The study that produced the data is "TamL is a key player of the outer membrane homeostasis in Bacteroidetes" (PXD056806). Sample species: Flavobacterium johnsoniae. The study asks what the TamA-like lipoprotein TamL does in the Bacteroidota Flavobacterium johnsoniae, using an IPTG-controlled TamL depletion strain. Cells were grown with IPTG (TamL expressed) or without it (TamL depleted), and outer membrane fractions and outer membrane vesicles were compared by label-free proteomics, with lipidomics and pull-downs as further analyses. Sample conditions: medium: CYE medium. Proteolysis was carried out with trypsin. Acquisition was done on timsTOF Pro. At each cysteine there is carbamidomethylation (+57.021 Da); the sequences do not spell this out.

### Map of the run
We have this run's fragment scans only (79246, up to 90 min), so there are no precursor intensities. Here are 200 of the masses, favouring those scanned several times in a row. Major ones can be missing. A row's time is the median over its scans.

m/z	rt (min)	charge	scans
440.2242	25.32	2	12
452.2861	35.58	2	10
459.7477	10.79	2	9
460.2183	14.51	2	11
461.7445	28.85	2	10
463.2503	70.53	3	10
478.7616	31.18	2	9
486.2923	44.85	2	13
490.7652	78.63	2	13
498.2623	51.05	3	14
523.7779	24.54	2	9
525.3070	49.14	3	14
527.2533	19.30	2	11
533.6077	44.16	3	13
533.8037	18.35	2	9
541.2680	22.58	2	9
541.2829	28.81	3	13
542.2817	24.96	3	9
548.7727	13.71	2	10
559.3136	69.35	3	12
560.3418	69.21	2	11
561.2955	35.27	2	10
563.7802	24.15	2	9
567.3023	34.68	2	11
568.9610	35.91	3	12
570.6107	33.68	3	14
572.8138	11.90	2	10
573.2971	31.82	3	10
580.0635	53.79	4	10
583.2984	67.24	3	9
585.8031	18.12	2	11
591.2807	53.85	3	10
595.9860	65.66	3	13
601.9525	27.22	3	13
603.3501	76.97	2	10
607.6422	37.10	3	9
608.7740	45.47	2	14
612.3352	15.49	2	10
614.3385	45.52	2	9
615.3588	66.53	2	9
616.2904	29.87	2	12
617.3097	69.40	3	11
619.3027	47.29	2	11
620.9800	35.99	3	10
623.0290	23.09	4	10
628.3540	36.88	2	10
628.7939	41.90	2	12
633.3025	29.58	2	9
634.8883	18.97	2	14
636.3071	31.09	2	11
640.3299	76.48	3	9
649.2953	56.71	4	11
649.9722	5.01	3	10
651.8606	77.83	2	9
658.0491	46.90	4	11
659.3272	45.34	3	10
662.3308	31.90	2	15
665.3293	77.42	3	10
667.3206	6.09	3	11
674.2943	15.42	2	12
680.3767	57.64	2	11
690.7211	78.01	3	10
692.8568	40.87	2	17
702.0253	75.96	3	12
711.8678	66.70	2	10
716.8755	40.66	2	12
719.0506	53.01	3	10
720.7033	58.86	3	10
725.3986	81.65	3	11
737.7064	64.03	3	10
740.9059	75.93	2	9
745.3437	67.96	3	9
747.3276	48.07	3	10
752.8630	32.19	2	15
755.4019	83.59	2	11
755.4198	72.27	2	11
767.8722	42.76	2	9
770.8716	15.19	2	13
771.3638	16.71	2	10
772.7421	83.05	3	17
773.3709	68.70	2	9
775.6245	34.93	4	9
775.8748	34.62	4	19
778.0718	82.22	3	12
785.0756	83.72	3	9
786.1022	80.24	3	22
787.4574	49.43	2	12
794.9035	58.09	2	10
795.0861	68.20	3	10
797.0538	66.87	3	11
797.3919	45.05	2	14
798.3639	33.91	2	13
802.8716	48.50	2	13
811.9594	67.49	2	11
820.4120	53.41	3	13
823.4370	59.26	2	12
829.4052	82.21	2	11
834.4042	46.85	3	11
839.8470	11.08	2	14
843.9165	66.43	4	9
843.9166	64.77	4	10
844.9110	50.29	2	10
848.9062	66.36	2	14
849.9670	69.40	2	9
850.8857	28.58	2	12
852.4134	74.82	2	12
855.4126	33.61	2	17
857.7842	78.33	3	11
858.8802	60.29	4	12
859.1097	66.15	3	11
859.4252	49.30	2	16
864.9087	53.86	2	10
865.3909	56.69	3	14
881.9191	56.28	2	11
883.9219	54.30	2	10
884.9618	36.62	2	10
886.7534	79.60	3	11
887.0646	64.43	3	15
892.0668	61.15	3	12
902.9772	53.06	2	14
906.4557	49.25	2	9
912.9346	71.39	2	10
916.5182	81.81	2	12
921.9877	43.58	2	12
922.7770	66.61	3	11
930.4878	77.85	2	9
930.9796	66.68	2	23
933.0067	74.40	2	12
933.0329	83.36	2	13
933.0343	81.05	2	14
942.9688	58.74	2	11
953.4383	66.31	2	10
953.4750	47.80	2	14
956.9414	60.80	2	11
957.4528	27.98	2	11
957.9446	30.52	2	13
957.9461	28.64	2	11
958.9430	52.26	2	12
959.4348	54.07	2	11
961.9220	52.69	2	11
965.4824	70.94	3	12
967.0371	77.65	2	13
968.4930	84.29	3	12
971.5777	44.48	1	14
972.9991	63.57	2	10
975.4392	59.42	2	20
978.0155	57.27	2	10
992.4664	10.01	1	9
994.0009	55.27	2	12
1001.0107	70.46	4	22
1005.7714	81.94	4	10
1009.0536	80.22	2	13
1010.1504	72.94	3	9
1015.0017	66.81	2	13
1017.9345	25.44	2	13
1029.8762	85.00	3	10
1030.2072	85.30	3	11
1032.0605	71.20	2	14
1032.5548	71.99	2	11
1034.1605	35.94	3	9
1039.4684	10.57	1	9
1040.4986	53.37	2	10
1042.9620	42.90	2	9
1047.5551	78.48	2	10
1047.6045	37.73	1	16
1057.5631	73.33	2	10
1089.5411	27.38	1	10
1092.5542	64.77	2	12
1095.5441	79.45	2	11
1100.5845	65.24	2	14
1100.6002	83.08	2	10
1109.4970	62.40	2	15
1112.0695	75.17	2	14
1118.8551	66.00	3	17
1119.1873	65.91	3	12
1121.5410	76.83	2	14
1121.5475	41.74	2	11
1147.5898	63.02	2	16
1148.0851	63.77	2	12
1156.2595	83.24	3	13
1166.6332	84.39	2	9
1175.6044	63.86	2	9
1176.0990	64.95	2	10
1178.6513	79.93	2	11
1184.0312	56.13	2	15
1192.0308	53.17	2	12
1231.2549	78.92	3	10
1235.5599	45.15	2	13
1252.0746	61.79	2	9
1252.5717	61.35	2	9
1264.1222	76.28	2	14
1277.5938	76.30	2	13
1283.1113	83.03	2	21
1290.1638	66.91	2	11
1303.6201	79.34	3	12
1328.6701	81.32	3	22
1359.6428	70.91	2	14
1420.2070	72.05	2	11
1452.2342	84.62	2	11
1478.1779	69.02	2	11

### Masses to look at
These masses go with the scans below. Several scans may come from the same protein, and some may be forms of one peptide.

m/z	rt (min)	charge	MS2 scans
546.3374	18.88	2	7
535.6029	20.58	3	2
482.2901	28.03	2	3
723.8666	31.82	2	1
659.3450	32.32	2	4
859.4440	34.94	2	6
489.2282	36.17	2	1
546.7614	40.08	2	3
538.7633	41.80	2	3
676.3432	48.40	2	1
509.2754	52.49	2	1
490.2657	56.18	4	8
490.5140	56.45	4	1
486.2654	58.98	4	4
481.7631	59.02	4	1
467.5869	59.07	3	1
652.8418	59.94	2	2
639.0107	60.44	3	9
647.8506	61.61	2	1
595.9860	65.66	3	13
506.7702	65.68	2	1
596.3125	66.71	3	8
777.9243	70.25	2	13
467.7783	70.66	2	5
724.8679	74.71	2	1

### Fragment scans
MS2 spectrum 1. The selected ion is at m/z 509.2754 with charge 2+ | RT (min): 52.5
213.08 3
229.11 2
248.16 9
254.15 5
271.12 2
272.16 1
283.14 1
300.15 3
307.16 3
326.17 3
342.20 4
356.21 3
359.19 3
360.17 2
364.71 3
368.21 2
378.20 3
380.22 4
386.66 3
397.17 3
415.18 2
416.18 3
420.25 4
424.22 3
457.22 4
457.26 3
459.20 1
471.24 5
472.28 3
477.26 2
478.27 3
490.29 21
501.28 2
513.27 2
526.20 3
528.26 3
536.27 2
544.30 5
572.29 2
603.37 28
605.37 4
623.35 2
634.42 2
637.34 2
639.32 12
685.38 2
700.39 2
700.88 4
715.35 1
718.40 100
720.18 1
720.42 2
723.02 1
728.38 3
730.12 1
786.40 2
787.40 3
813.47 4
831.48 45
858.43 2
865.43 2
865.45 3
Best hit: DAIDIIETK, high, 99%
Annotated peaks: 248.16 (y2) | 272.16 (a3) | 300.15 (b3) | 359.19 (y3-H2O) | 360.17 (y3-NH3) | 397.17 (b4-H2O) | 415.18 (b4) | 471.24 (int. DIIE) | 472.28 (y4-H2O) | 490.29 (y4) | 528.26 (b5) | 603.37 (y5) | 623.35 (b6-H2O) | 700.39 (y6-H2O) | 718.40 (y6) | 813.47 (y7-H2O) | 831.48 (y7)

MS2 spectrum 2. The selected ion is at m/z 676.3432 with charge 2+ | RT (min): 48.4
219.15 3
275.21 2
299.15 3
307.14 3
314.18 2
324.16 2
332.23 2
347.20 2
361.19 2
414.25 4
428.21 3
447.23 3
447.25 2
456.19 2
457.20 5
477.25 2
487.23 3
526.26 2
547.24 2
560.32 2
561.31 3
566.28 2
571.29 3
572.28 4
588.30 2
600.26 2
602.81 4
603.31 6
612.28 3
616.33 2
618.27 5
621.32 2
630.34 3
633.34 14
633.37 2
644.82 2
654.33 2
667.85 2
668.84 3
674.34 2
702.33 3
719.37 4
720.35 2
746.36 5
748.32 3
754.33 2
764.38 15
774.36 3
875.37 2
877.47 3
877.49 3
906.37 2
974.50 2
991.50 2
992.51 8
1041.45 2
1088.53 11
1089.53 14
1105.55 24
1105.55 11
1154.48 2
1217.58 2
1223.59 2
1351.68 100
Best hit: FVNNLMWDGKK, high, 99%
Annotated peaks: 219.15 (a2) | 275.21 (y2) | 332.23 (y3) | 361.19 (b3) | 447.25 (y4) | 487.23 (int. WDGK) | 560.32 (a5) | 571.29 (b5-NH3) | 588.30 (b5) | 602.81 (y10++) | 633.34 (y5) | 702.33 (b6-NH3) | 746.36 (y6-H2O) | 764.38 (y6) | 877.47 (y7) | 991.50 (y8) | 1088.53 (y9-NH3) | 1089.53 (y9-NH3 M+1) | 1105.55 (y9) | 1351.68 (parent)

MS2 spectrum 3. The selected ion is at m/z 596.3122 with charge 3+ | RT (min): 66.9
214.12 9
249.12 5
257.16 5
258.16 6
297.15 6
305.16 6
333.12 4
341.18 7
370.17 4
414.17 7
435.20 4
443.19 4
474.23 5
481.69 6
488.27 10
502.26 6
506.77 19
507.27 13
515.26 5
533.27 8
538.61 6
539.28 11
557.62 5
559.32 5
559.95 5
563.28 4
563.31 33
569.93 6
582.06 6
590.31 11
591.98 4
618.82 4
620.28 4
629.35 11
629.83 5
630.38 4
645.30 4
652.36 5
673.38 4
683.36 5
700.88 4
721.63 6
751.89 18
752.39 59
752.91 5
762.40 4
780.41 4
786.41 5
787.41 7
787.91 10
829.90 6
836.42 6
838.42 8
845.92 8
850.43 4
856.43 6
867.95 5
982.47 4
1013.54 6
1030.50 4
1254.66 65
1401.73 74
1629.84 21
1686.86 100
Best hit: VGGATFQ[Deamidated]IPMQIRPDR, fairly high, 90%
Annotated peaks: 214.12 (b3) | 370.17 (y3-NH3) | 506.77 (y8++) | 515.26 (b6-H2O) | 533.27 (b6) | 563.31 (y9++) | 590.31 (parent-H2O+++) | 751.89 (y12++) | 787.41 (y13++) | 787.91 (y13++ M+1) | 1254.66 (y10) | 1401.73 (y11)

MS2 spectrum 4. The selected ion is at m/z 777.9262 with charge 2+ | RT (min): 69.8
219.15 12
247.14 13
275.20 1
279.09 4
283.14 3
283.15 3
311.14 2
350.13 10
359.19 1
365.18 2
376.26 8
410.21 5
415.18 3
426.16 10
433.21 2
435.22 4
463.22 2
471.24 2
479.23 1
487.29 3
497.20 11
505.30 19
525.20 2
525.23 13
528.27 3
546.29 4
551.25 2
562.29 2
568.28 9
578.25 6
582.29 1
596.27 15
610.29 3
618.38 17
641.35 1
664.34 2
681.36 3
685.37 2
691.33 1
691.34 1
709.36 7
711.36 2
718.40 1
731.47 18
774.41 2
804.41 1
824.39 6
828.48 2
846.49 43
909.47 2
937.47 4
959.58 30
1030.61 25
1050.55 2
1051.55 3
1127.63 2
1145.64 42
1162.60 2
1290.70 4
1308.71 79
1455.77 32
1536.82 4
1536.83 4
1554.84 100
Best hit: VFYDAIDIIETKK, high, 99%
Annotated peaks: 219.15 (a2) | 247.14 (b2) | 350.13 (int. YDA) | 359.19 (int. ETK) | 376.26 (y3) | 410.21 (b3) | 415.18 (int. DAID) | 426.16 (int. FYD) | 463.22 (int. YDAI) | 471.24 (int. DIIE) | 487.29 (y4-H2O) | 497.20 (int. FYDA) | 505.30 (y4) | 525.23 (b4) | 568.28 (a5) | 596.27 (b5) | 618.38 (y5) | 681.36 (a6) | 691.34 (b6-H2O) | 709.36 (b6) | 731.47 (y6) | 824.39 (b7) | 828.48 (y7-H2O) | 846.49 (y7) | 909.47 (a8) | 937.47 (b8) | 959.58 (y8) | 1030.61 (y9) | 1050.55 (b9) | 1127.63 (y10-H2O) | 1145.64 (y10) | 1290.70 (y11-H2O) | 1308.71 (y11) | 1455.77 (y12) | 1554.84 (parent)

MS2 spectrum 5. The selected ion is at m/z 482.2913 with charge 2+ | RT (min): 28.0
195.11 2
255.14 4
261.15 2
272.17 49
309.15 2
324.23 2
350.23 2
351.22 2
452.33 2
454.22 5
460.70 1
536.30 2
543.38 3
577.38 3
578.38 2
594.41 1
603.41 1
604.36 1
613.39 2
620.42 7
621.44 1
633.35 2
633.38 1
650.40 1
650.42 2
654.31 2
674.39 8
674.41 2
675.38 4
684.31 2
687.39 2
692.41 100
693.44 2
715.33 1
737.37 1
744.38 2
Best hit: RPLLPDPR, medium, 65%
Annotated peaks: 255.14 (y2-NH3) | 272.17 (y2) | 324.23 (int. PLL) | 536.30 (int. PLLPD) | 577.38 (b5) | 674.39 (b6-H2O) | 675.38 (b6-NH3) | 692.41 (b6)

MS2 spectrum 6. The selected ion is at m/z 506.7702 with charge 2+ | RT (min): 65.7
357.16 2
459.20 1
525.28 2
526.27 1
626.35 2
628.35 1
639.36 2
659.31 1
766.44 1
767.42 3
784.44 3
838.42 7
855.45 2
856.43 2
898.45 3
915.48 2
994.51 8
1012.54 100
Best hit: PMQIRPDR, high, 99%
Annotated peaks: 357.16 (b3) | 526.27 (y4-NH3) | 626.35 (b5) | 639.36 (y5-NH3) | 767.42 (y6-NH3) | 784.44 (y6) | 838.42 (b7) | 898.45 (y7-NH3) | 915.48 (y7) | 1012.54 (parent)

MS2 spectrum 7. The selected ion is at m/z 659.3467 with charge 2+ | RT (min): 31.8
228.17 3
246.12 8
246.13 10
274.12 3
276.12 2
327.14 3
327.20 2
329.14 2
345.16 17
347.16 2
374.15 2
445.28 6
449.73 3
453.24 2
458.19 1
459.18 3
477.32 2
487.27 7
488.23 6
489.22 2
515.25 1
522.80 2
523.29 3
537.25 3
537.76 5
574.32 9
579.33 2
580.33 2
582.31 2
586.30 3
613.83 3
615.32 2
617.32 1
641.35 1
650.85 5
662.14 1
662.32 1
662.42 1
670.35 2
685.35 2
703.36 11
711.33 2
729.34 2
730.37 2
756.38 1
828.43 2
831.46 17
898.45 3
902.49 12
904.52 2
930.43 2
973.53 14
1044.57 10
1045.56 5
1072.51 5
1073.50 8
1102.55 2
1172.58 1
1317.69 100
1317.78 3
Best hit: CLAAAKEEGAAVK, high, 99%
Annotated peaks: 246.13 (a2) | 274.12 (b2) | 329.14 (int. EGAA) | 345.16 (b3) | 445.28 (y5) | 487.27 (y10++) | 522.80 (y11++) | 574.32 (y6) | 579.33 (y12++) | 615.32 (b6) | 685.35 (y7-H2O) | 703.36 (y7) | 831.46 (y8) | 902.49 (y9) | 930.43 (b9) | 973.53 (y10) | 1044.57 (y11) | 1072.51 (b11) | 1317.69 (parent)

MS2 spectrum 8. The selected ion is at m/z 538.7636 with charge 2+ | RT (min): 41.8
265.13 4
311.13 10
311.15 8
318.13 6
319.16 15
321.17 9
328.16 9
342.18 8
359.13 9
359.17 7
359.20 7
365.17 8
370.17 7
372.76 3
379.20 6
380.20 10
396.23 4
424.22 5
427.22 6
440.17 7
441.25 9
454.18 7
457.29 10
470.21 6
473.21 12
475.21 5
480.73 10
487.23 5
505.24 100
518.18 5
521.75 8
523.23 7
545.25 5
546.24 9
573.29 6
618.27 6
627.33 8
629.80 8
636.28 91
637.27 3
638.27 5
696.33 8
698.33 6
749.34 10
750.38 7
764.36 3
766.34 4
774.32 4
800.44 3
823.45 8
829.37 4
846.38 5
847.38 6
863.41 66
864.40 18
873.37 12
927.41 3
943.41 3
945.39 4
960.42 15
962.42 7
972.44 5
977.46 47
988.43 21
Best hit: VNNLMWDGK, high, 99%
Annotated peaks: 311.13 (b3-NH3) | 319.16 (y3) | 328.16 (b3) | 342.18 (int. NNL) | 359.13 (int. WDG) | 359.17 (int. NLM) | 424.22 (b4-NH3) | 441.25 (b4) | 487.23 (y4-H2O) | 505.24 (y4) | 618.27 (y5-H2O) | 636.28 (y5) | 846.38 (y7-NH3) | 847.38 (y7-NH3 M+1) | 863.41 (y7) | 960.42 (y8-NH3) | 977.46 (y8)

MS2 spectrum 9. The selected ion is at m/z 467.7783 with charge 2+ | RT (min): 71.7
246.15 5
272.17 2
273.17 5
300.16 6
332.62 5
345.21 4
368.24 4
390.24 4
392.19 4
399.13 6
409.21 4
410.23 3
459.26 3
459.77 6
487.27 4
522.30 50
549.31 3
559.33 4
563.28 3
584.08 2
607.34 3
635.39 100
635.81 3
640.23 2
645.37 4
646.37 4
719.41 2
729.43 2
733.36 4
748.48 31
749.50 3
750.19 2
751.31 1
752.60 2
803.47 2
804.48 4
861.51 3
Best hit: WLILYAR, high, 99%
Annotated peaks: 246.15 (y2) | 272.17 (a2) | 392.19 (y3-NH3) | 409.21 (y3) | 459.26 (parent-NH3++) | 522.30 (y4) | 635.39 (y5) | 748.48 (y6)

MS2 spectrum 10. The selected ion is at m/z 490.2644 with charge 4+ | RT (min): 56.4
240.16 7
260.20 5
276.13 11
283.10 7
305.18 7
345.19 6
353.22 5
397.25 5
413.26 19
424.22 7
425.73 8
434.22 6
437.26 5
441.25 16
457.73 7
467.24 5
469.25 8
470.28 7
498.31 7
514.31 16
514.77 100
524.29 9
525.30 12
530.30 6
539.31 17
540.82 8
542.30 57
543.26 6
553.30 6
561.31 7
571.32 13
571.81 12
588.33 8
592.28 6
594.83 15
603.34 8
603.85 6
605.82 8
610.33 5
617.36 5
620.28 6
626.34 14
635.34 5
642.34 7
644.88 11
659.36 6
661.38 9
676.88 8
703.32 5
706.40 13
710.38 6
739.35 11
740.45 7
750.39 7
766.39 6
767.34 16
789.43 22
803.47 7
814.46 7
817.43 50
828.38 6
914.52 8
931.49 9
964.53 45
Best hit: RVGGATFQIPM[Oxidation]QIRPDR, fairly high, 90%
Annotated peaks: 276.13 (int. FQ) | 345.19 (b7++) | 413.26 (a5) | 424.22 (b5-NH3) | 441.25 (b5) | 457.73 (y7-NH3++) | 514.31 (a6) | 514.77 (y8++) | 524.29 (b6-H2O) | 525.30 (y4-H2O) | 539.31 (y9-CH4SO++) | 542.30 (b6) | 571.32 (y9++) | 603.34 (y10-CH4SO++) | 626.34 (y10-H2O++) | 635.34 (y10++) | 642.34 (int. PM[Oxidation]QIR) | 750.39 (y12-H2O++) | 817.43 (b8) | 931.49 (y7) | 964.53 (y8-CH4SO)

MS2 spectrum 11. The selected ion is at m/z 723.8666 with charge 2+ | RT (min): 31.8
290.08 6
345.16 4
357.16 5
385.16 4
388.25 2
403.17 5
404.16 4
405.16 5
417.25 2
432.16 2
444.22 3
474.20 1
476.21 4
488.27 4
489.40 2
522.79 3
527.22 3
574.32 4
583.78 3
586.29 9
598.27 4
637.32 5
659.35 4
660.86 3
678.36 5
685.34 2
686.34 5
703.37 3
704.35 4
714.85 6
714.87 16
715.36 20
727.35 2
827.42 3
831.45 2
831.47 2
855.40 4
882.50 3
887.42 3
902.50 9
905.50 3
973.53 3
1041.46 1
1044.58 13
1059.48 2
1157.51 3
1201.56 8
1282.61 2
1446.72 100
Relative to scan 7, this peptide measures about 129.04 Da heavier. Recurring here: scan 7's y6, y7, y8, y9, y10, y11 and y11++. Moved by the same mass: scan 7's b2 to 403.17 (b3 here), b3 to 474.20 (b4 here), b9 to 1059.48 (b10 here), b11 to 1201.56 (b12 here).
Best hit: ECLAAAKEEGAAVK, high, 99%
Annotated peaks: 290.08 (b2) | 385.16 (b3-H2O) | 388.25 (y4) | 403.17 (b3) | 474.20 (b4) | 522.79 (y11++) | 527.22 (b5-H2O) | 574.32 (y6) | 598.27 (b6-H2O) | 659.35 (y13++) | 686.34 (y7-NH3) | 703.37 (y7) | 714.87 (parent-H2O++) | 715.36 (parent-NH3++) | 727.35 (b7-NH3) | 831.47 (y8) | 855.40 (b8-H2O) | 902.50 (y9) | 973.53 (y10) | 1041.46 (b10-H2O) | 1044.58 (y11) | 1059.48 (b10) | 1201.56 (b12) | 1282.61 (b13-H2O) | 1446.72 (parent)

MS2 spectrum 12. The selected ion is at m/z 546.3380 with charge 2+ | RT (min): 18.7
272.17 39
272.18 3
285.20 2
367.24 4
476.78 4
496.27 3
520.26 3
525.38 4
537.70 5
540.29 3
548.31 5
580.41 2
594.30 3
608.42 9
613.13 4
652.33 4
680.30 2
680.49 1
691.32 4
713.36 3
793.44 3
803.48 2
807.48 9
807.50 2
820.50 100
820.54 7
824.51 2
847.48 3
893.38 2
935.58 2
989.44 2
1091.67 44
Best hit: KRPLLPDPR, fairly high, 90%
Annotated peaks: 272.17 (y2) | 285.20 (b2) | 367.24 (int. RPL) | 608.42 (b5) | 803.48 (b7-NH3) | 807.48 (y7) | 820.50 (b7) | 1091.67 (parent)

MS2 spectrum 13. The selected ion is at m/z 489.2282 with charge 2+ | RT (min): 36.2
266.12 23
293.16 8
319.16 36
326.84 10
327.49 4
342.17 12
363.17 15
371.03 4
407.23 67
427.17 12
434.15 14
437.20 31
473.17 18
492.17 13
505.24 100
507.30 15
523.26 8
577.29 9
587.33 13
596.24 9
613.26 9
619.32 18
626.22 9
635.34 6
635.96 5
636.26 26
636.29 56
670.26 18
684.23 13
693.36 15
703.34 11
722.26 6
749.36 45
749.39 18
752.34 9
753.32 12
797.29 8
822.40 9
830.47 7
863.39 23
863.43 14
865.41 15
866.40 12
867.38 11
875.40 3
Relative to scan 8, the neutral mass is about 99.07 Da lighter. Recurring here: that scan's y3, y4, y5 and y7. Shifted by that mass: that scan's b4 to 342.17 (b3 here).
Best hit: NNLMWDGK, high, 99%
Annotated peaks: 319.16 (y3) | 342.17 (b3) | 505.24 (y4) | 636.29 (y5) | 749.36 (y6) | 863.39 (y7)

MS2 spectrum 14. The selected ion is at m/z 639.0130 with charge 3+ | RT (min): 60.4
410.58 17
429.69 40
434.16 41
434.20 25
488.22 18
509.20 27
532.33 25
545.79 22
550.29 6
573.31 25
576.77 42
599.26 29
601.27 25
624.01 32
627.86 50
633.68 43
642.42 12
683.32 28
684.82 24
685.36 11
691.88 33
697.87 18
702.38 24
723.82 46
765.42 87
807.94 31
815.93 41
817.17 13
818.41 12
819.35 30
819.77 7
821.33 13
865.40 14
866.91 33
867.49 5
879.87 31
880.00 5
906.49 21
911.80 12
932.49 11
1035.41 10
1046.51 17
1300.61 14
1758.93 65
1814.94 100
Best hit: VGGATFQIPMQ[Deamidated]IRPDRK, medium, 75%
Annotated peaks: 627.86 (y10++) | 691.88 (y11++) | 765.42 (y12++) | 1758.93 (y15)

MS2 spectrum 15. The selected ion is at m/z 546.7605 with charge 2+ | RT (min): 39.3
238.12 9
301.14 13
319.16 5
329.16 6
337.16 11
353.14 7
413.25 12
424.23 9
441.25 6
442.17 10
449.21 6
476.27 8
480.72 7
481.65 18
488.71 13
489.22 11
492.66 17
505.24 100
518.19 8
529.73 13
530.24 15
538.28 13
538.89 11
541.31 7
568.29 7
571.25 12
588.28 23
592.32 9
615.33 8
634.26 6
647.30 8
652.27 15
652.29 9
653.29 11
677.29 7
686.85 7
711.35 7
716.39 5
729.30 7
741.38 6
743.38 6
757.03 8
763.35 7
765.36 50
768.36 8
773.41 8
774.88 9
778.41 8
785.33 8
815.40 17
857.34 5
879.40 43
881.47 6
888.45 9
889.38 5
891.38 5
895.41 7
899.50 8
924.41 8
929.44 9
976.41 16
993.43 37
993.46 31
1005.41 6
Against scan 8, this peptide measures about 15.99 Da heavier. Recurring here: scan 8's b4, y3 and y4. Shifted by that mass: that scan's y7 to 879.40, y8 to 993.43.
Best hit: VNNLM[Oxidation]WDGK, high, 99%
Annotated peaks: 319.16 (y3) | 413.25 (a4) | 441.25 (b4) | 488.71 (y8-NH3++) | 505.24 (y4) | 588.28 (b5) | 634.26 (y5-H2O) | 765.36 (y6) | 815.40 (y7-CH4SO) | 879.40 (y7) | 993.43 (y8)

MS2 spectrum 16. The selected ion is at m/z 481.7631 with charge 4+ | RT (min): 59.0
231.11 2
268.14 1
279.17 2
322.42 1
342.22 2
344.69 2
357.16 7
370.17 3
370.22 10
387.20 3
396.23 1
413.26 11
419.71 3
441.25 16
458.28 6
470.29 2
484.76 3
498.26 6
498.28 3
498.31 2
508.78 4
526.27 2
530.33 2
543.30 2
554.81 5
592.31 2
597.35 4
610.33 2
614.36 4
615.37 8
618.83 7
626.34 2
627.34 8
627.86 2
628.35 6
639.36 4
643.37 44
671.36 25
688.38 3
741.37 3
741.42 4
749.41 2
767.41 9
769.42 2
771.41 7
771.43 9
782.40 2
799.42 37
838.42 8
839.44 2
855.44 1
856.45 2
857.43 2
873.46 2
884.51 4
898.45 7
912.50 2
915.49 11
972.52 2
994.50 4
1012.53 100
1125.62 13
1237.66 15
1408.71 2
Best hit: RVGGAT[Dehydrated]FQIPMQIRPDR, fairly high, 90%
Annotated peaks: 342.22 (a4) | 357.16 (int. PMQ) | 370.17 (y3-NH3) | 370.22 (b4) | 387.20 (y3) | 413.26 (a5) | 441.25 (b5) | 498.26 (y8-NH3++) | 526.27 (y4-NH3) | 543.30 (y4) | 554.81 (y9-NH3++) | 618.83 (y10-NH3++) | 626.34 (int. PMQIR) | 627.34 (y10++) | 639.36 (y5-NH3) | 643.37 (a7) | 671.36 (b7) | 767.41 (y6-NH3) | 769.42 (b14++) | 771.43 (a8) | 782.40 (b8-NH3) | 799.42 (b8) | 884.51 (a9) | 898.45 (y7-NH3) | 912.50 (b9) | 915.49 (y7) | 1012.53 (y8) | 1125.62 (y9)

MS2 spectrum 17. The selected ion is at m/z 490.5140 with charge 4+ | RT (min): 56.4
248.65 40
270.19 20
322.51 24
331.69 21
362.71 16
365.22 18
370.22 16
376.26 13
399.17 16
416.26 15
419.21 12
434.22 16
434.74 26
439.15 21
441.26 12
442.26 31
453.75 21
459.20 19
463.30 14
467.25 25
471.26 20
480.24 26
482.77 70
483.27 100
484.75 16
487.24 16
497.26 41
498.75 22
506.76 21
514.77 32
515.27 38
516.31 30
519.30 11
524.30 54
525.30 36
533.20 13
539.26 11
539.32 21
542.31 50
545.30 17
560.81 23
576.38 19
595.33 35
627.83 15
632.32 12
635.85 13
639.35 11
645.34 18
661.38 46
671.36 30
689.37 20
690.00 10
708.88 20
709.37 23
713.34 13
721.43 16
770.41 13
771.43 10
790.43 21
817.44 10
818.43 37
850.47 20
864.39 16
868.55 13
Best hit: RVGGATFQIPM[Oxidation]QIRPDR isolated at M+1, low, 50%; alternatively RVGGATFQIPM[Oxidation]Q[Deamidated]IRPDR, very low, 5%
Annotated peaks (best match): 370.22 (b4) | 441.26 (b5) | 482.77 (y8-CH4SO++) | 483.27 (y8-CH4SO++ M+1) | 514.77 (y8++) | 515.27 (y8++ M+1) | 524.30 (b6-H2O) | 542.31 (b6) | 639.35 (y5-NH3) | 661.38 (a7) | 671.36 (b7-H2O) | 689.37 (b7) | 708.88 (y11++) | 817.44 (b8)

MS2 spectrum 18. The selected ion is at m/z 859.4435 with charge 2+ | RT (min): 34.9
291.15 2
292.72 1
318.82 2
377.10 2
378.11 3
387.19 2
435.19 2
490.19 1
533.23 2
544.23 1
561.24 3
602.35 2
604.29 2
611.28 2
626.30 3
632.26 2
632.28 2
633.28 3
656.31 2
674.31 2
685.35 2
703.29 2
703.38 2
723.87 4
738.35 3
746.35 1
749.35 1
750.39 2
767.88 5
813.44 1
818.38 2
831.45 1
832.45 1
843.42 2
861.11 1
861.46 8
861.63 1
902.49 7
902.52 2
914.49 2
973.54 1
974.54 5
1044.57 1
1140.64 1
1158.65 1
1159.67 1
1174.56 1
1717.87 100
Compared with scan 11, the neutral mass is about 271.15 Da heavier. The peaks in common include that scan's y8, y9, y10 and y11. Shifted by that mass: that scan's b2 to 561.24 (b5 here), b3 to 674.31 (b6 here).
Best hit: LASECLAAAKEEGAAVK, fairly high, 90%
Annotated peaks: 561.24 (b5) | 656.31 (b6-H2O) | 674.31 (b6) | 685.35 (y7-H2O) | 723.87 (y14++) | 813.44 (y8-H2O) | 831.45 (y8) | 902.49 (y9) | 973.54 (y10) | 1044.57 (y11) | 1140.64 (y12-NH3) | 1717.87 (parent)

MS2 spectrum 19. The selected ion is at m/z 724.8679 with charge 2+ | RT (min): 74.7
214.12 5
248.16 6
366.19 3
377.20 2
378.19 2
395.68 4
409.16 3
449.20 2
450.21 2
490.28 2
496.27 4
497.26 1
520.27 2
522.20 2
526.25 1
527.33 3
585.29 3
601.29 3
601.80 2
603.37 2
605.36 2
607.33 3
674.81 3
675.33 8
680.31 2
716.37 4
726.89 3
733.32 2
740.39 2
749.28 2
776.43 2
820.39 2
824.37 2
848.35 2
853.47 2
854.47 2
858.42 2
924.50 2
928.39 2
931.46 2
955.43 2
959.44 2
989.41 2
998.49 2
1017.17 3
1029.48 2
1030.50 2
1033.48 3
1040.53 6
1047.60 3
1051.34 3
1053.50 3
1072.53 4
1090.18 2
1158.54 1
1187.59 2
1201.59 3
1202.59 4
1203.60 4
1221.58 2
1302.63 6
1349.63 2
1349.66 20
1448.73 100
Compared with scan 4, this peptide measures about 106.12 Da lighter. Shifted by that mass: that scan's y7 to 740.39 (y6 here), y8 to 853.47 (y7 here), y9 to 924.50 (y8 here), y11 to 1202.59 (y10 here), y12 to 1349.66 (y11 here).
Best hit: VFYDAIDIIETK + a sodium ion in place of a proton (+21.982 Da) (site open), fairly high, 90%
Annotated peaks: 248.16 (y2) | 377.20 (y3) | 490.28 (y4) | 520.27 (y9++) | 601.80 (y10++) | 603.37 (y5) | 675.33 (y11++) | 740.39 (y6) | 853.47 (y7) | 924.50 (y8) | 931.46 (a8) | 959.44 (b8) | 1072.53 (b9) | 1201.59 (b10) | 1202.59 (y10) | 1203.60 (y10 M+1) | 1302.63 (b11) | 1349.66 (y11) | 1448.73 (parent)

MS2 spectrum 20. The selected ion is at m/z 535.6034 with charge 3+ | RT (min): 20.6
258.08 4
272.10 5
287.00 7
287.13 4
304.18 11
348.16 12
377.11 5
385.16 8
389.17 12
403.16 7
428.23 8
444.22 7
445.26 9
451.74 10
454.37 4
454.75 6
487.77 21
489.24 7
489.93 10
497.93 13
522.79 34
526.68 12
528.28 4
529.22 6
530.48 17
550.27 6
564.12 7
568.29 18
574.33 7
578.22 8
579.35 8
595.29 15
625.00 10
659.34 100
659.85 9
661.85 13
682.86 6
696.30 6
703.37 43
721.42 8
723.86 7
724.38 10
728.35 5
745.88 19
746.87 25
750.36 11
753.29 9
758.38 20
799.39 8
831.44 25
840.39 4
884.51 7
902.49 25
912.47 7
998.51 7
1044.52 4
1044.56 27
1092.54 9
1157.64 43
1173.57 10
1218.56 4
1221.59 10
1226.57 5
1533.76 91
Relative to scan 18, the neutral mass is about 113.08 Da lighter. Recurring here: that scan's y8, y9, y11 and y14++.
Best hit: ASECLAAAKEEGAAVK, high, 99%
Annotated peaks: 377.11 (int. SEC) | 385.16 (int. ECL-H2O) | 403.16 (int. ECL) | 451.74 (y9++) | 522.79 (y11++) | 574.33 (y6) | 659.34 (y13++) | 703.37 (y7) | 723.86 (y14++) | 758.38 (y15-H2O++) | 831.44 (y8) | 902.49 (y9) | 1044.56 (y11) | 1157.64 (y12) | 1533.76 (y15)

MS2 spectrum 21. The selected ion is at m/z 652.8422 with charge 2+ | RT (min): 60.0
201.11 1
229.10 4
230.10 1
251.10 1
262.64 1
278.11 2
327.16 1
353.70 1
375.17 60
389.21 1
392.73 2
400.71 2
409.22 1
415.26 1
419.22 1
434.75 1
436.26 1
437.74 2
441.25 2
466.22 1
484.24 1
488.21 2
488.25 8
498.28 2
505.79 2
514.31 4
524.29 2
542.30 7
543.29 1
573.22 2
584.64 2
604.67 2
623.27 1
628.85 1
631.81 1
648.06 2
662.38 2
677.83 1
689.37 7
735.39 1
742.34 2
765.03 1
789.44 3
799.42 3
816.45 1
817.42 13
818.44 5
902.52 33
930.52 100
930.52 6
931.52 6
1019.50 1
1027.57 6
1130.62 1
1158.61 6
Against scan 10, this peptide measures about 653.36 Da lighter. Shared peaks include that scan's b5, b6 and b8.
Best hit: RVGGATFQIPMQ, high, 99%
Annotated peaks: 201.11 (int. PM-CO) | 229.10 (int. PM) | 278.11 (y2) | 375.17 (y3) | 400.71 (b8-NH3++) | 409.22 (b8++) | 441.25 (b5) | 488.25 (y4) | 524.29 (b6-H2O) | 542.30 (b6) | 689.37 (b7) | 789.44 (a8) | 799.42 (b8-H2O) | 817.42 (b8) | 902.52 (a9) | 930.52 (b9) | 931.52 (b9 M+1) | 1027.57 (b10) | 1158.61 (b11)

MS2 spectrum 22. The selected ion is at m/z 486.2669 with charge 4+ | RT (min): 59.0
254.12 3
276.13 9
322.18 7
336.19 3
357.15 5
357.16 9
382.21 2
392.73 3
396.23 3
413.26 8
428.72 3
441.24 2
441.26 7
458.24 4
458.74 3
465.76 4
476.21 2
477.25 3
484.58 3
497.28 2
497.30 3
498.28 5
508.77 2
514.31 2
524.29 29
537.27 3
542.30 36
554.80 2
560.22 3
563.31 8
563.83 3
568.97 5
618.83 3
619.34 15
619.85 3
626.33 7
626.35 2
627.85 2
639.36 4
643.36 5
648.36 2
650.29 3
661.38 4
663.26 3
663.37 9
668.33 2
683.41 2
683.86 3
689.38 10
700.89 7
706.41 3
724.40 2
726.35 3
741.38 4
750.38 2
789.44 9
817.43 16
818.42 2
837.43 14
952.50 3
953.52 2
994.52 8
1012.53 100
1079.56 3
Relative to scan 10, the neutral mass is about 15.99 Da lighter. Shared peaks include scan 10's b5, b6 and b8. Shifted by that mass, divided by the ion's charge: scan 10's y9++ to 563.31.
Best hit: RVGGATFQIPMQIRPDR, fairly high, 90%
Annotated peaks: 276.13 (int. FQ) | 336.19 (b7-H2O++) | 357.16 (int. PMQ) | 392.73 (y6++) | 413.26 (a5) | 441.26 (b5) | 458.24 (y7++) | 465.76 (b9++) | 514.31 (a6) | 524.29 (b6-H2O) | 542.30 (b6) | 554.80 (y9-NH3++) | 563.31 (y9++) | 618.83 (y10-NH3++) | 626.35 (int. PMQIR) | 639.36 (y5-NH3) | 689.38 (b7) | 700.89 (y11++) | 789.44 (a8) | 817.43 (b8) | 994.52 (y8-H2O) | 1012.53 (y8)

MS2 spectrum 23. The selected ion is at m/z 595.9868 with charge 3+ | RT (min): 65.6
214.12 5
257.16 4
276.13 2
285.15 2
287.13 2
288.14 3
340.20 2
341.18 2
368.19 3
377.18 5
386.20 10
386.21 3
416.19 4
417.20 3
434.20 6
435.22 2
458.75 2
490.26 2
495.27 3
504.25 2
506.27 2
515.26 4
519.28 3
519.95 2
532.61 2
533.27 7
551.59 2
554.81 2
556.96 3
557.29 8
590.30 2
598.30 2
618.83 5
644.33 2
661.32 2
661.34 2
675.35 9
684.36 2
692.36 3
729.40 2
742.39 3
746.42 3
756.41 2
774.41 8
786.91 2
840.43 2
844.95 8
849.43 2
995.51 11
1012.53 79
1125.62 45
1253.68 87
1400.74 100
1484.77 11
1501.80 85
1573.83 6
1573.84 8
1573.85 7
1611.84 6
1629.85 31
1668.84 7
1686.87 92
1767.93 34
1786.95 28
Relative to scan 3, this peptide measures about 0.98 Da lighter. Shared peaks include that scan's b3 and b6. Moved by the same mass, divided by the ion's charge: that scan's y10 to 1253.68, y11 to 1400.74, y13++ to 786.91.
Best hit: VGGATFQIPMQIRPDR, high, 99%
Annotated peaks: 214.12 (b3) | 257.16 (a4) | 285.15 (b4) | 287.13 (int. GGAT) | 368.19 (b5-H2O) | 377.18 (int. TFQ) | 386.20 (b5) | 490.26 (int. TFQI) | 515.26 (b6-H2O) | 533.27 (b6) | 618.83 (y10-NH3++) | 661.34 (b7) | 692.36 (y11-NH3++) | 742.39 (y12-H2O++) | 746.42 (a8) | 756.41 (b8-H2O) | 774.41 (b8) | 786.91 (y13++) | 995.51 (y8-NH3) | 1012.53 (y8) | 1125.62 (y9) | 1253.68 (y10) | 1400.74 (y11) | 1484.77 (y12-NH3) | 1501.80 (y12) | 1611.84 (b15) | 1629.85 (y14) | 1668.84 (y15-H2O) | 1686.87 (y15)

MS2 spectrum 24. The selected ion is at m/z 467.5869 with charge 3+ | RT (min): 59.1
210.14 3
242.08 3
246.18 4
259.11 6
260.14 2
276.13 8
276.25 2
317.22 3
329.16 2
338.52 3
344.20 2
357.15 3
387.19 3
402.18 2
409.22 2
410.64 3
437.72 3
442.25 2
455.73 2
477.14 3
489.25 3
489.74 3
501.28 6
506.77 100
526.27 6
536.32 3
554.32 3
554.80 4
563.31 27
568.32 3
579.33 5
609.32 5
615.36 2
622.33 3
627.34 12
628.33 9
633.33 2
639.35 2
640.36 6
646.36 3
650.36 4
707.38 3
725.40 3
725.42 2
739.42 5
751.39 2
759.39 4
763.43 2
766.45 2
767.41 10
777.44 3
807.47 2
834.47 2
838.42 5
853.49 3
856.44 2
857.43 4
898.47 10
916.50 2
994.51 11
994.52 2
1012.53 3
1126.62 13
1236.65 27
Compared with scan 22, this peptide measures about 541.30 Da lighter. Recurring here: that scan's y8 and y9++. Shifted by that mass: that scan's b8 to 276.13 (b2 here).
Best hit: FQIPMQIRPDR, fairly high, 90%
Annotated peaks: 259.11 (b2-NH3) | 276.13 (b2) | 357.15 (int. PMQ) | 387.19 (y3) | 506.77 (y8++) | 526.27 (y4-NH3) | 554.32 (y9-H2O++) | 554.80 (y9-NH3++) | 563.31 (y9++) | 627.34 (y10++) | 639.35 (y5-NH3) | 767.41 (y6-NH3) | 898.47 (y7-NH3) | 994.52 (y8-H2O) | 1012.53 (y8) | 1236.65 (y10-NH3)

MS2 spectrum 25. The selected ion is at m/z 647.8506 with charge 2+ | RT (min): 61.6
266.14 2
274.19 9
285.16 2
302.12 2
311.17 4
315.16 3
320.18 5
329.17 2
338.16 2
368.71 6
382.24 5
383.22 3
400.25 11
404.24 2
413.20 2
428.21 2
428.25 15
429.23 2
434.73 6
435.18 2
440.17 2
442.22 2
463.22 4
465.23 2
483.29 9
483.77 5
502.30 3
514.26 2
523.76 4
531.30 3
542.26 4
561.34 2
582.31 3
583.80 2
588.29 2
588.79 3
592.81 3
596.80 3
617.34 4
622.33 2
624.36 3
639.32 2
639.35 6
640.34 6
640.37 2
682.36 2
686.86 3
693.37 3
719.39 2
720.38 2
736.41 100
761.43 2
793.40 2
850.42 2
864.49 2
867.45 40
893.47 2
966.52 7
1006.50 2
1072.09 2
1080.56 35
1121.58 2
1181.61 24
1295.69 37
Best hit: LTNVMPHVEVR, high, 99%
Annotated peaks: 274.19 (y2) | 311.17 (b3-H2O) | 320.18 (y5++) | 368.71 (y6++) | 400.25 (a4) | 428.25 (b4) | 465.23 (int. VMPH) | 483.77 (y8++) | 502.30 (y4) | 542.26 (b5-NH3) | 582.31 (y10-H2O++) | 622.33 (y5-NH3) | 639.32 (b6-NH3) | 639.35 (y5) | 719.39 (y6-NH3) | 736.41 (y6) | 793.40 (b7) | 850.42 (y7-NH3) | 867.45 (y7) | 966.52 (y8) | 1080.56 (y9) | 1181.61 (y10)

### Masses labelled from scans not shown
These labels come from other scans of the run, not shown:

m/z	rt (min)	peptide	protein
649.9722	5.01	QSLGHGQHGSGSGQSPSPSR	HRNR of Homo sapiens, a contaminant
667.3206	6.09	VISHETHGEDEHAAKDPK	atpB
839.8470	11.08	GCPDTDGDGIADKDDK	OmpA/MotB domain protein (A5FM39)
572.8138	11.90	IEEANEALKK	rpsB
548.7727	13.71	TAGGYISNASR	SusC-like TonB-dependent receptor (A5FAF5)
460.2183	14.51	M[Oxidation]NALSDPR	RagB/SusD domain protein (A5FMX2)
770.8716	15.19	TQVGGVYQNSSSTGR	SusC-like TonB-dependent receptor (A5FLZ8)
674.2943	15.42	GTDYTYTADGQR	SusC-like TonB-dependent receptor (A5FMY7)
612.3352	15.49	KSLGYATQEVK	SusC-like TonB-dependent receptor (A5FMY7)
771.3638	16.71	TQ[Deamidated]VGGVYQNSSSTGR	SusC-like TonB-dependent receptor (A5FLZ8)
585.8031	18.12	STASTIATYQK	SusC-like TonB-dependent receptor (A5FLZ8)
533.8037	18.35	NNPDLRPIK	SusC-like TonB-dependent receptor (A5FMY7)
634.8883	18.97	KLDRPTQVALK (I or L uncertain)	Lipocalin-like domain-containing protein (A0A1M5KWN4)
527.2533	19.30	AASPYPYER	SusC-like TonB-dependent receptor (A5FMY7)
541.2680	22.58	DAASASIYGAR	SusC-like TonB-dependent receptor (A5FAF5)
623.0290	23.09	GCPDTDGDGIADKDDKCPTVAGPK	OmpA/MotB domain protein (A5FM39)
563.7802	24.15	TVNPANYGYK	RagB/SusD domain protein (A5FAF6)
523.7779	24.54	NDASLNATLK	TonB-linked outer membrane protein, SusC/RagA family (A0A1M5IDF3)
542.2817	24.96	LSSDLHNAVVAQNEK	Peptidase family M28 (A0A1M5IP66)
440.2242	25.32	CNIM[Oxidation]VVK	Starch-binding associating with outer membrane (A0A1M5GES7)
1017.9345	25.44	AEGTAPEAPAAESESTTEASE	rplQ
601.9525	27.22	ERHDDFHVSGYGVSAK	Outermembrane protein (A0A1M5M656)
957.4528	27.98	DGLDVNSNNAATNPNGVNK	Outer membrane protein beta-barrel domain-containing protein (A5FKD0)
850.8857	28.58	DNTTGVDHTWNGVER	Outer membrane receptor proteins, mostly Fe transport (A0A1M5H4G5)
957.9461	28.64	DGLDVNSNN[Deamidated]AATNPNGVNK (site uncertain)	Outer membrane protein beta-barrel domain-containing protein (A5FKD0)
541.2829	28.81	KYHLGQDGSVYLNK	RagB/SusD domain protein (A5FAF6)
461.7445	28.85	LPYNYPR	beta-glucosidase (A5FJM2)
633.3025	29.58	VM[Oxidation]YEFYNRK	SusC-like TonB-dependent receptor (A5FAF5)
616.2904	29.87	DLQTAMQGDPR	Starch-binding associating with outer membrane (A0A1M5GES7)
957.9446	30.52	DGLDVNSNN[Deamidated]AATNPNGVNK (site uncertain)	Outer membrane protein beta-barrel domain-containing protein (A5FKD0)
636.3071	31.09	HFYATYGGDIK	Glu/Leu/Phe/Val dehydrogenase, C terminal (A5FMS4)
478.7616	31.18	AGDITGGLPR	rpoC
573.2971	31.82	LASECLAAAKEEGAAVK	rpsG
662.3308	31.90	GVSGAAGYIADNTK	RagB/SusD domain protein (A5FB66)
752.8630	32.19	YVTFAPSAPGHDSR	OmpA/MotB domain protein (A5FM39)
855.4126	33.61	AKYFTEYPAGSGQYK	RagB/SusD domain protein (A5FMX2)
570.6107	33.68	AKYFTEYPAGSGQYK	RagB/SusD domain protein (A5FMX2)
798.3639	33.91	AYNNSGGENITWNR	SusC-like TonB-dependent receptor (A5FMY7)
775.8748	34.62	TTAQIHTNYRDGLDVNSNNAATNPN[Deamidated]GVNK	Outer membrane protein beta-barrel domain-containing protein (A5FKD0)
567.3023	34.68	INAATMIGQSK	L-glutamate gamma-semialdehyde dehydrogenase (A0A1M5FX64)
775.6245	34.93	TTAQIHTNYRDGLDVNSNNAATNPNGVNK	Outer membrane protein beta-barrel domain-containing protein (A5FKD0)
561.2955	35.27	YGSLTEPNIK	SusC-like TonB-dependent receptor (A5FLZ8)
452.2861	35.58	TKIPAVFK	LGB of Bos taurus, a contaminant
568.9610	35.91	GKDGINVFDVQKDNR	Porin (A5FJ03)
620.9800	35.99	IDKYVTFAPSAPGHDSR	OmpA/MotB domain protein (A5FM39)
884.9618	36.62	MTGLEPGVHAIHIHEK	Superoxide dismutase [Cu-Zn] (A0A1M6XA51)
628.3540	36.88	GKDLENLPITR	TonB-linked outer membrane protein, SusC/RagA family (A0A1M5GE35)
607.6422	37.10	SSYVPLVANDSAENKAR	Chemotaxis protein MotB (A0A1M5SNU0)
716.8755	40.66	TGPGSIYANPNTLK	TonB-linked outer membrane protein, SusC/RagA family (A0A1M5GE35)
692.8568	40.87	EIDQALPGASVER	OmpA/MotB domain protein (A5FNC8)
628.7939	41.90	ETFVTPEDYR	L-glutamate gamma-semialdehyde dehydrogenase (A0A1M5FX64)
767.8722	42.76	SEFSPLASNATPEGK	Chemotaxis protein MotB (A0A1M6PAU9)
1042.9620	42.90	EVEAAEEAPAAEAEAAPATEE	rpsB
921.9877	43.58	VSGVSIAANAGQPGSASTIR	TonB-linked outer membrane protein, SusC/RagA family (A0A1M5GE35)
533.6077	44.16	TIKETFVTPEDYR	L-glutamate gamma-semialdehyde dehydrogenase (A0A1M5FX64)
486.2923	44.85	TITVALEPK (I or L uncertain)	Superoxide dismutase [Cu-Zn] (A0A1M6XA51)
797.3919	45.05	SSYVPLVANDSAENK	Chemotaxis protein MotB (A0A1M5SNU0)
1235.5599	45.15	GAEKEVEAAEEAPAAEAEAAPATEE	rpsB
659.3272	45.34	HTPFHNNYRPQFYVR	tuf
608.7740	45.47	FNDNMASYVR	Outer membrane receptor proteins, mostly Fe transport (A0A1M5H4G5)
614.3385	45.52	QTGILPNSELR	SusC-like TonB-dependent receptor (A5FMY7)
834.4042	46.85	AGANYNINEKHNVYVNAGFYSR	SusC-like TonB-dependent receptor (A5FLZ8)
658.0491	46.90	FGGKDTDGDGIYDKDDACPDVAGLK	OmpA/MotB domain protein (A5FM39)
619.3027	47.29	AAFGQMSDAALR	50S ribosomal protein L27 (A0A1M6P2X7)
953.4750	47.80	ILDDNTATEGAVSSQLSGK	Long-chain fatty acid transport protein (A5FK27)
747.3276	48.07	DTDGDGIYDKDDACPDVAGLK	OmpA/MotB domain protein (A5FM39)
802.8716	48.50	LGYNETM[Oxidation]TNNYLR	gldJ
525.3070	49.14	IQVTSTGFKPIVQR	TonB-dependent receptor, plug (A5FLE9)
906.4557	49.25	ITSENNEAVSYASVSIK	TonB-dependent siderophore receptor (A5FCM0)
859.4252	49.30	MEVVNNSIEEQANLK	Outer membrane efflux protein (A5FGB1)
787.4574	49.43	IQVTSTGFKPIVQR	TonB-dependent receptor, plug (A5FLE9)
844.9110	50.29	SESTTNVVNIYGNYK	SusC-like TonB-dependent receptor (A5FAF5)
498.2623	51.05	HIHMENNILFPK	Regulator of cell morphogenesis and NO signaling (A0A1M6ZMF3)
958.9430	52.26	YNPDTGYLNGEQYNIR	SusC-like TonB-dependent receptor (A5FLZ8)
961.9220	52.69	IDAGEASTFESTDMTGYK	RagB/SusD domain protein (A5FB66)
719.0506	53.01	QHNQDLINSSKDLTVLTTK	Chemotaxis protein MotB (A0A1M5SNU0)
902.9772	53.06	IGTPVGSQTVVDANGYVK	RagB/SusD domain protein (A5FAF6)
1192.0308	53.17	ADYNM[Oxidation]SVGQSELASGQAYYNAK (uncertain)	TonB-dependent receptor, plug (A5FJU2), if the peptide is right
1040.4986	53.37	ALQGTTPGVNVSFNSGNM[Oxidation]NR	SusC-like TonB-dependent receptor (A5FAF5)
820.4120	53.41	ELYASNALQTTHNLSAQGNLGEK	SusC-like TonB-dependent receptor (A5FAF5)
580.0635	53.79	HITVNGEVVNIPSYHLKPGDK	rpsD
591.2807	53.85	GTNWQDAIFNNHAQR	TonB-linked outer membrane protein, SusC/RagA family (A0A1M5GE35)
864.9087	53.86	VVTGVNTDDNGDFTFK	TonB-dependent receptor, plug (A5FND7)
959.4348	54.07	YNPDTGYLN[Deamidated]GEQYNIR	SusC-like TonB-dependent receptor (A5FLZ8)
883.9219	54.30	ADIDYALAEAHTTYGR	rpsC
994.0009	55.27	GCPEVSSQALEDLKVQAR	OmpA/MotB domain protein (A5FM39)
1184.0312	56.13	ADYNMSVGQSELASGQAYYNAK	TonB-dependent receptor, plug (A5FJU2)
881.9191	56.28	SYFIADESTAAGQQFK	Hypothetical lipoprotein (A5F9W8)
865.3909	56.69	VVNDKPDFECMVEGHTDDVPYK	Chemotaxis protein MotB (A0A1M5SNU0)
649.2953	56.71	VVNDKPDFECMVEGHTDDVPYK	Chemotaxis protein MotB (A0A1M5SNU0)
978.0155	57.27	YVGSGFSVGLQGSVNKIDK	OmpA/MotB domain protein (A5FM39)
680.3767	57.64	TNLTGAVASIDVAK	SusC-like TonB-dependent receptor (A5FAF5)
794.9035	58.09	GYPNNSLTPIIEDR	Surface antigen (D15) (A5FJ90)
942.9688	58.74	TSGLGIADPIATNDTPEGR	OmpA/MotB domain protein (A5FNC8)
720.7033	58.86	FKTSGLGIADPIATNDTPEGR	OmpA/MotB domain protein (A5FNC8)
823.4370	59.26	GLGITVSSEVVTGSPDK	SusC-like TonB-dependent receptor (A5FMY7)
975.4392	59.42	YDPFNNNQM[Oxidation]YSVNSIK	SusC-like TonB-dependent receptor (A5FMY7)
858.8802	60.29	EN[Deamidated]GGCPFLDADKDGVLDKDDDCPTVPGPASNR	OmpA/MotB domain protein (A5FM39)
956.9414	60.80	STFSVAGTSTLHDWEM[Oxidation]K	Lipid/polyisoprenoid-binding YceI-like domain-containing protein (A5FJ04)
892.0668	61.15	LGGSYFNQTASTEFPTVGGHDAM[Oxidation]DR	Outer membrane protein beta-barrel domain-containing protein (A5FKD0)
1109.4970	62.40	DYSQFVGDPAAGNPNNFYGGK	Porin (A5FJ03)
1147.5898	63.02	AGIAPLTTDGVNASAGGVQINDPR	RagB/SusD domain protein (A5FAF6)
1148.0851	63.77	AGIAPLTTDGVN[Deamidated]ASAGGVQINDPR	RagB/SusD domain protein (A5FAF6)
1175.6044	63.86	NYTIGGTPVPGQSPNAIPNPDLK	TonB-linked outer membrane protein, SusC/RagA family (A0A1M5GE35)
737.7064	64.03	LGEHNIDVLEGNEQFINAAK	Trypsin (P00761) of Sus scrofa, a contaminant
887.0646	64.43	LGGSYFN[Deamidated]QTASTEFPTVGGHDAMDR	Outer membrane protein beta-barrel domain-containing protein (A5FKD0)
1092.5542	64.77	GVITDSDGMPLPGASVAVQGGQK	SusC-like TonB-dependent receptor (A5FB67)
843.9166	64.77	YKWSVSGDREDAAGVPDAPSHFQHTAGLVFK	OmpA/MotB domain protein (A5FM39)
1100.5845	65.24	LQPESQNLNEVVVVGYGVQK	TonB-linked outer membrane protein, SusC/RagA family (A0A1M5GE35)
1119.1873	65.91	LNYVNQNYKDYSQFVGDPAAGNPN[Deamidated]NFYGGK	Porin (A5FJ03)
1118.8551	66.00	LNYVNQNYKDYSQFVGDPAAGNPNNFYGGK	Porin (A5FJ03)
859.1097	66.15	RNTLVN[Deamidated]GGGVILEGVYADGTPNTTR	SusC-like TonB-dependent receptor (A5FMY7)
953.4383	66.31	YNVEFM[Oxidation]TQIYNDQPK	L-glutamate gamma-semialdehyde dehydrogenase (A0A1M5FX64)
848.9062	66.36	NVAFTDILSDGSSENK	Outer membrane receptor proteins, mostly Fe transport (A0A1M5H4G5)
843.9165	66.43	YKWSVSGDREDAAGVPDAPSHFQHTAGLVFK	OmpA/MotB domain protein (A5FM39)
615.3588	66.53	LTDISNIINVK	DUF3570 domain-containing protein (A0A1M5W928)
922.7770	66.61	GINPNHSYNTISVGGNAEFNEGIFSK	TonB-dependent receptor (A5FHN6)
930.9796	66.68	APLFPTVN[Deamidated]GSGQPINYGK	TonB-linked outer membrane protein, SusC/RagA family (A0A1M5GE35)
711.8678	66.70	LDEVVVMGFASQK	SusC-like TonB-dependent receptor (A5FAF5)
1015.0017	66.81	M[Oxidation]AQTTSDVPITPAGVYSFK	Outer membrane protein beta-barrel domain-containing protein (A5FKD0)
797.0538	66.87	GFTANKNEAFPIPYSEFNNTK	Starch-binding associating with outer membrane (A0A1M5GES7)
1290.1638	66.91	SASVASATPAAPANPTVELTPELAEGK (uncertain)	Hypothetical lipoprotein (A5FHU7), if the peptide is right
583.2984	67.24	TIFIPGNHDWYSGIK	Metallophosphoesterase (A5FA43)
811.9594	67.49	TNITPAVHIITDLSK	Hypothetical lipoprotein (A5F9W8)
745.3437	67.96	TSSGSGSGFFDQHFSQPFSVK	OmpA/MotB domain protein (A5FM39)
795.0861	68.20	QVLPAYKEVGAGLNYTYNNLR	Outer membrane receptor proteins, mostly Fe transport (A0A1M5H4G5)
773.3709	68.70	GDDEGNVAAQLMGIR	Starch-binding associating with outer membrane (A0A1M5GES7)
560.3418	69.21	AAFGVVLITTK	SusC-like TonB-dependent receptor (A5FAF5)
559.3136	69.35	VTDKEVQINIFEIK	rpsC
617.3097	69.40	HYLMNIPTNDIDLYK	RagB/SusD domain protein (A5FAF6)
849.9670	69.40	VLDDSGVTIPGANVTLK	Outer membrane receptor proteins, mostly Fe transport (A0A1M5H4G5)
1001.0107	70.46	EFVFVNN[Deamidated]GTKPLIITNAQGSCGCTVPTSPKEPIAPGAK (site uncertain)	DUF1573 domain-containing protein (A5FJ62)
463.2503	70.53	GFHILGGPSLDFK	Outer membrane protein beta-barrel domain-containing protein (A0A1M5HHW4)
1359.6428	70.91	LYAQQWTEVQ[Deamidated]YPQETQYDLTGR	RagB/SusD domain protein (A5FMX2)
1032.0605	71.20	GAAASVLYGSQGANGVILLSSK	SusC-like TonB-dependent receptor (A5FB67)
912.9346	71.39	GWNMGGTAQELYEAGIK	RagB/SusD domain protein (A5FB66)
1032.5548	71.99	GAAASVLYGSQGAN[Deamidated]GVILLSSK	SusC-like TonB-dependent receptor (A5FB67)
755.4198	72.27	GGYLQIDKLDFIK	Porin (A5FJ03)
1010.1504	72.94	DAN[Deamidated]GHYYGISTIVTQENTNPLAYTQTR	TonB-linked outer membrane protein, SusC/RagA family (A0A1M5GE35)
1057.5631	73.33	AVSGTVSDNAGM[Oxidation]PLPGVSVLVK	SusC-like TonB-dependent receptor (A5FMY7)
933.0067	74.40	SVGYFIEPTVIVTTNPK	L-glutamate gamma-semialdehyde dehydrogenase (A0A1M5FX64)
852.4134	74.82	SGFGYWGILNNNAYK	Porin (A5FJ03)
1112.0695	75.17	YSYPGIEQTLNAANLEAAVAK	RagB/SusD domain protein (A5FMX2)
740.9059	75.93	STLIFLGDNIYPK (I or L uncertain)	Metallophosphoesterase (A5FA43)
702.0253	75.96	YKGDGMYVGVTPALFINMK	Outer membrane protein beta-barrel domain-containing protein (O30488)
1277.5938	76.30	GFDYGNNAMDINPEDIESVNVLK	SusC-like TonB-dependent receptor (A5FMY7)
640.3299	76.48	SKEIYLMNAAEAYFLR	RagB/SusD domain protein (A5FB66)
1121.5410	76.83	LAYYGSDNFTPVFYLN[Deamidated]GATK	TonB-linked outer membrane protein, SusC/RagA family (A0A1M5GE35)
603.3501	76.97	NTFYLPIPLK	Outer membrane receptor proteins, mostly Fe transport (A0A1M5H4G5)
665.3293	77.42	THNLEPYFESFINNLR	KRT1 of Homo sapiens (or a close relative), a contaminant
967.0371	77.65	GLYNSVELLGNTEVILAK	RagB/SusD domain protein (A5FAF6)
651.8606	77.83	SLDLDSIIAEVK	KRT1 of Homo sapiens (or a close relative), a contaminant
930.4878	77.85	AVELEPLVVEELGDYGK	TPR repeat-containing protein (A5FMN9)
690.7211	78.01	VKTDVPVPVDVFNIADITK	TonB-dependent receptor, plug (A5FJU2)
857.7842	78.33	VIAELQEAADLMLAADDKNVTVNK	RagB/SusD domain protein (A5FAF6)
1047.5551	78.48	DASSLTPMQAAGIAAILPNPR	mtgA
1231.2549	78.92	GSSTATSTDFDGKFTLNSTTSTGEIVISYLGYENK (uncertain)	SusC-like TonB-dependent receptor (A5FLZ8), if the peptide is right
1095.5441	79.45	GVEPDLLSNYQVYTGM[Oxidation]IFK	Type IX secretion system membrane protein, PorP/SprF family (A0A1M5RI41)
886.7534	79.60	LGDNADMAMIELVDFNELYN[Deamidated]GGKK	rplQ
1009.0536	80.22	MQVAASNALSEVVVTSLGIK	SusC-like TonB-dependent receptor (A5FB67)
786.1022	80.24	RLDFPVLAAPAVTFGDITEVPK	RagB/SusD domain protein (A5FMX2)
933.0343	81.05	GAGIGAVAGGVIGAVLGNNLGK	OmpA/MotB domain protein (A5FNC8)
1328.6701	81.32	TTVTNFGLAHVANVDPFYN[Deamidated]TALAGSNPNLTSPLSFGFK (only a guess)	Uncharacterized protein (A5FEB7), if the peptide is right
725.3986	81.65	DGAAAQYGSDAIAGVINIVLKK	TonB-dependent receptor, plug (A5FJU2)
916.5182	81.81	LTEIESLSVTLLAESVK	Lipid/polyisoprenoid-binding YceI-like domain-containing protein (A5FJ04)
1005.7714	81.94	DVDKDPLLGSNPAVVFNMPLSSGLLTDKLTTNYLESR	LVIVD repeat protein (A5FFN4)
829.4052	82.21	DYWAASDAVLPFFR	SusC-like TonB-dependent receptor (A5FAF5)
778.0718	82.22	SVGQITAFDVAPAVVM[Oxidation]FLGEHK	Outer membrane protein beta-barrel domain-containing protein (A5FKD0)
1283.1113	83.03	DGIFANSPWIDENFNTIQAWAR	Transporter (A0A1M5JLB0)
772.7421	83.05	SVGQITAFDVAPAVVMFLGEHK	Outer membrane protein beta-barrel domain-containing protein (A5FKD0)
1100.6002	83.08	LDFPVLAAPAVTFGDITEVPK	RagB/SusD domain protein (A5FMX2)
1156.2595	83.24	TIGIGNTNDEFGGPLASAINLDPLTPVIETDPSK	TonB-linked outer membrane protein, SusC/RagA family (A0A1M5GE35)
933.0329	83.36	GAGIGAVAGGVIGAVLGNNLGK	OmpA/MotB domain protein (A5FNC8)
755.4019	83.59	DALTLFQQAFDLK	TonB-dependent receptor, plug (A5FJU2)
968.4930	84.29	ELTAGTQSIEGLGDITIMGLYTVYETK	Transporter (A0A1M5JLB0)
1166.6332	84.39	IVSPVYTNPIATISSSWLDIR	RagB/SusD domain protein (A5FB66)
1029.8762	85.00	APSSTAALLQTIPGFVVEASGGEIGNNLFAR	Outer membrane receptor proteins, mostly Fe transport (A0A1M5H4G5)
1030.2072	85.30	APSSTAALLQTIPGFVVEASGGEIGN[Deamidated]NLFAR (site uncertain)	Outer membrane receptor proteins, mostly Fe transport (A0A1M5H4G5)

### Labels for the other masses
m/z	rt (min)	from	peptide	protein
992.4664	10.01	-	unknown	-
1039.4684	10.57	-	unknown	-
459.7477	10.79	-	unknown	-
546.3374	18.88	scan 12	KRPLLPDPR	rpsG
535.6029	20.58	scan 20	ASECLAAAKEEGAAVK	rpsG
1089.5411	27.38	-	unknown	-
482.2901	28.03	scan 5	RPLLPDPR (uncertain)	rpsG, if the peptide is right
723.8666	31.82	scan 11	ECLAAAKEEGAAVK	rpsG
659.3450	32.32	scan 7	CLAAAKEEGAAVK	rpsG
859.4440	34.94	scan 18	LASECLAAAKEEGAAVK	rpsG
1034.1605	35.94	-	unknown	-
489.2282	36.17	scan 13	NNLMWDGK	rpsG
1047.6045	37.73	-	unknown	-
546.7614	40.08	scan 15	VNNLM[Oxidation]WDGK	rpsG
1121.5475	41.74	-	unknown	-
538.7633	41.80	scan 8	VNNLMWDGK	rpsG
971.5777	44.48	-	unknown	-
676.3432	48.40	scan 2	FVNNLMWDGKK	rpsG
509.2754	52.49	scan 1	DAIDIIETK	rpsG
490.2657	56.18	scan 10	RVGGATFQIPM[Oxidation]QIRPDR	rpsG
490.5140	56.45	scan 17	RVGGATFQIPM[Oxidation]QIRPDR isolated at M+1 (only a guess)	rpsG, if the peptide is right
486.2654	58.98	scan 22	RVGGATFQIPMQIRPDR	rpsG
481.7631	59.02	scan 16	RVGGAT[Dehydrated]FQIPMQIRPDR	rpsG
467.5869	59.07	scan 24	FQIPMQIRPDR	rpsG
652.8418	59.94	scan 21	RVGGATFQIPMQ	rpsG
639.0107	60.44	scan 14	VGGATFQIPMQ[Deamidated]IRPDRK (uncertain)	rpsG, if the peptide is right
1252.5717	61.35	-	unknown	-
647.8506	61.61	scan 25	LTNVMPHVEVR	rpsG
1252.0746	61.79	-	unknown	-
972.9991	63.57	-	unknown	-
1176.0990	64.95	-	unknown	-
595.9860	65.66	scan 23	VGGATFQIPMQIRPDR	rpsG
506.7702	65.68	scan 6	PMQIRPDR	rpsG
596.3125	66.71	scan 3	VGGATFQ[Deamidated]IPMQIRPDR	rpsG
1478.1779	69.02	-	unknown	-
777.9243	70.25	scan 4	VFYDAIDIIETKK	rpsG
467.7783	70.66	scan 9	WLILYAR	rpsG
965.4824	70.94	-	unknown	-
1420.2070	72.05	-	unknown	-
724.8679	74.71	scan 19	VFYDAIDIIETK with a sodium ion in place of a proton (+21.982 Da); the site is not settled	rpsG
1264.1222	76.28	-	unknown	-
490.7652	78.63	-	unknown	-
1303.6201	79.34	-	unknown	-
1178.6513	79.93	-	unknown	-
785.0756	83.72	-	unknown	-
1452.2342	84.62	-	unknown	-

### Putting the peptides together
- Scans 1, 2, 3, 4, 6, 7, 8, 9, 10, 11, 12, 13, 15, 16, 18, 19, 20, 21, 22, 23, 24 and 25: 18 peptides of Small ribosomal subunit protein uS7 (rpsG, A5FMY4). These scans cover residues 8-16, 25-35, 41-53, 68-78, 81-97, 105-111 and 122-138 of its 158 residues. Scans 5, 14 and 17 may belong here too.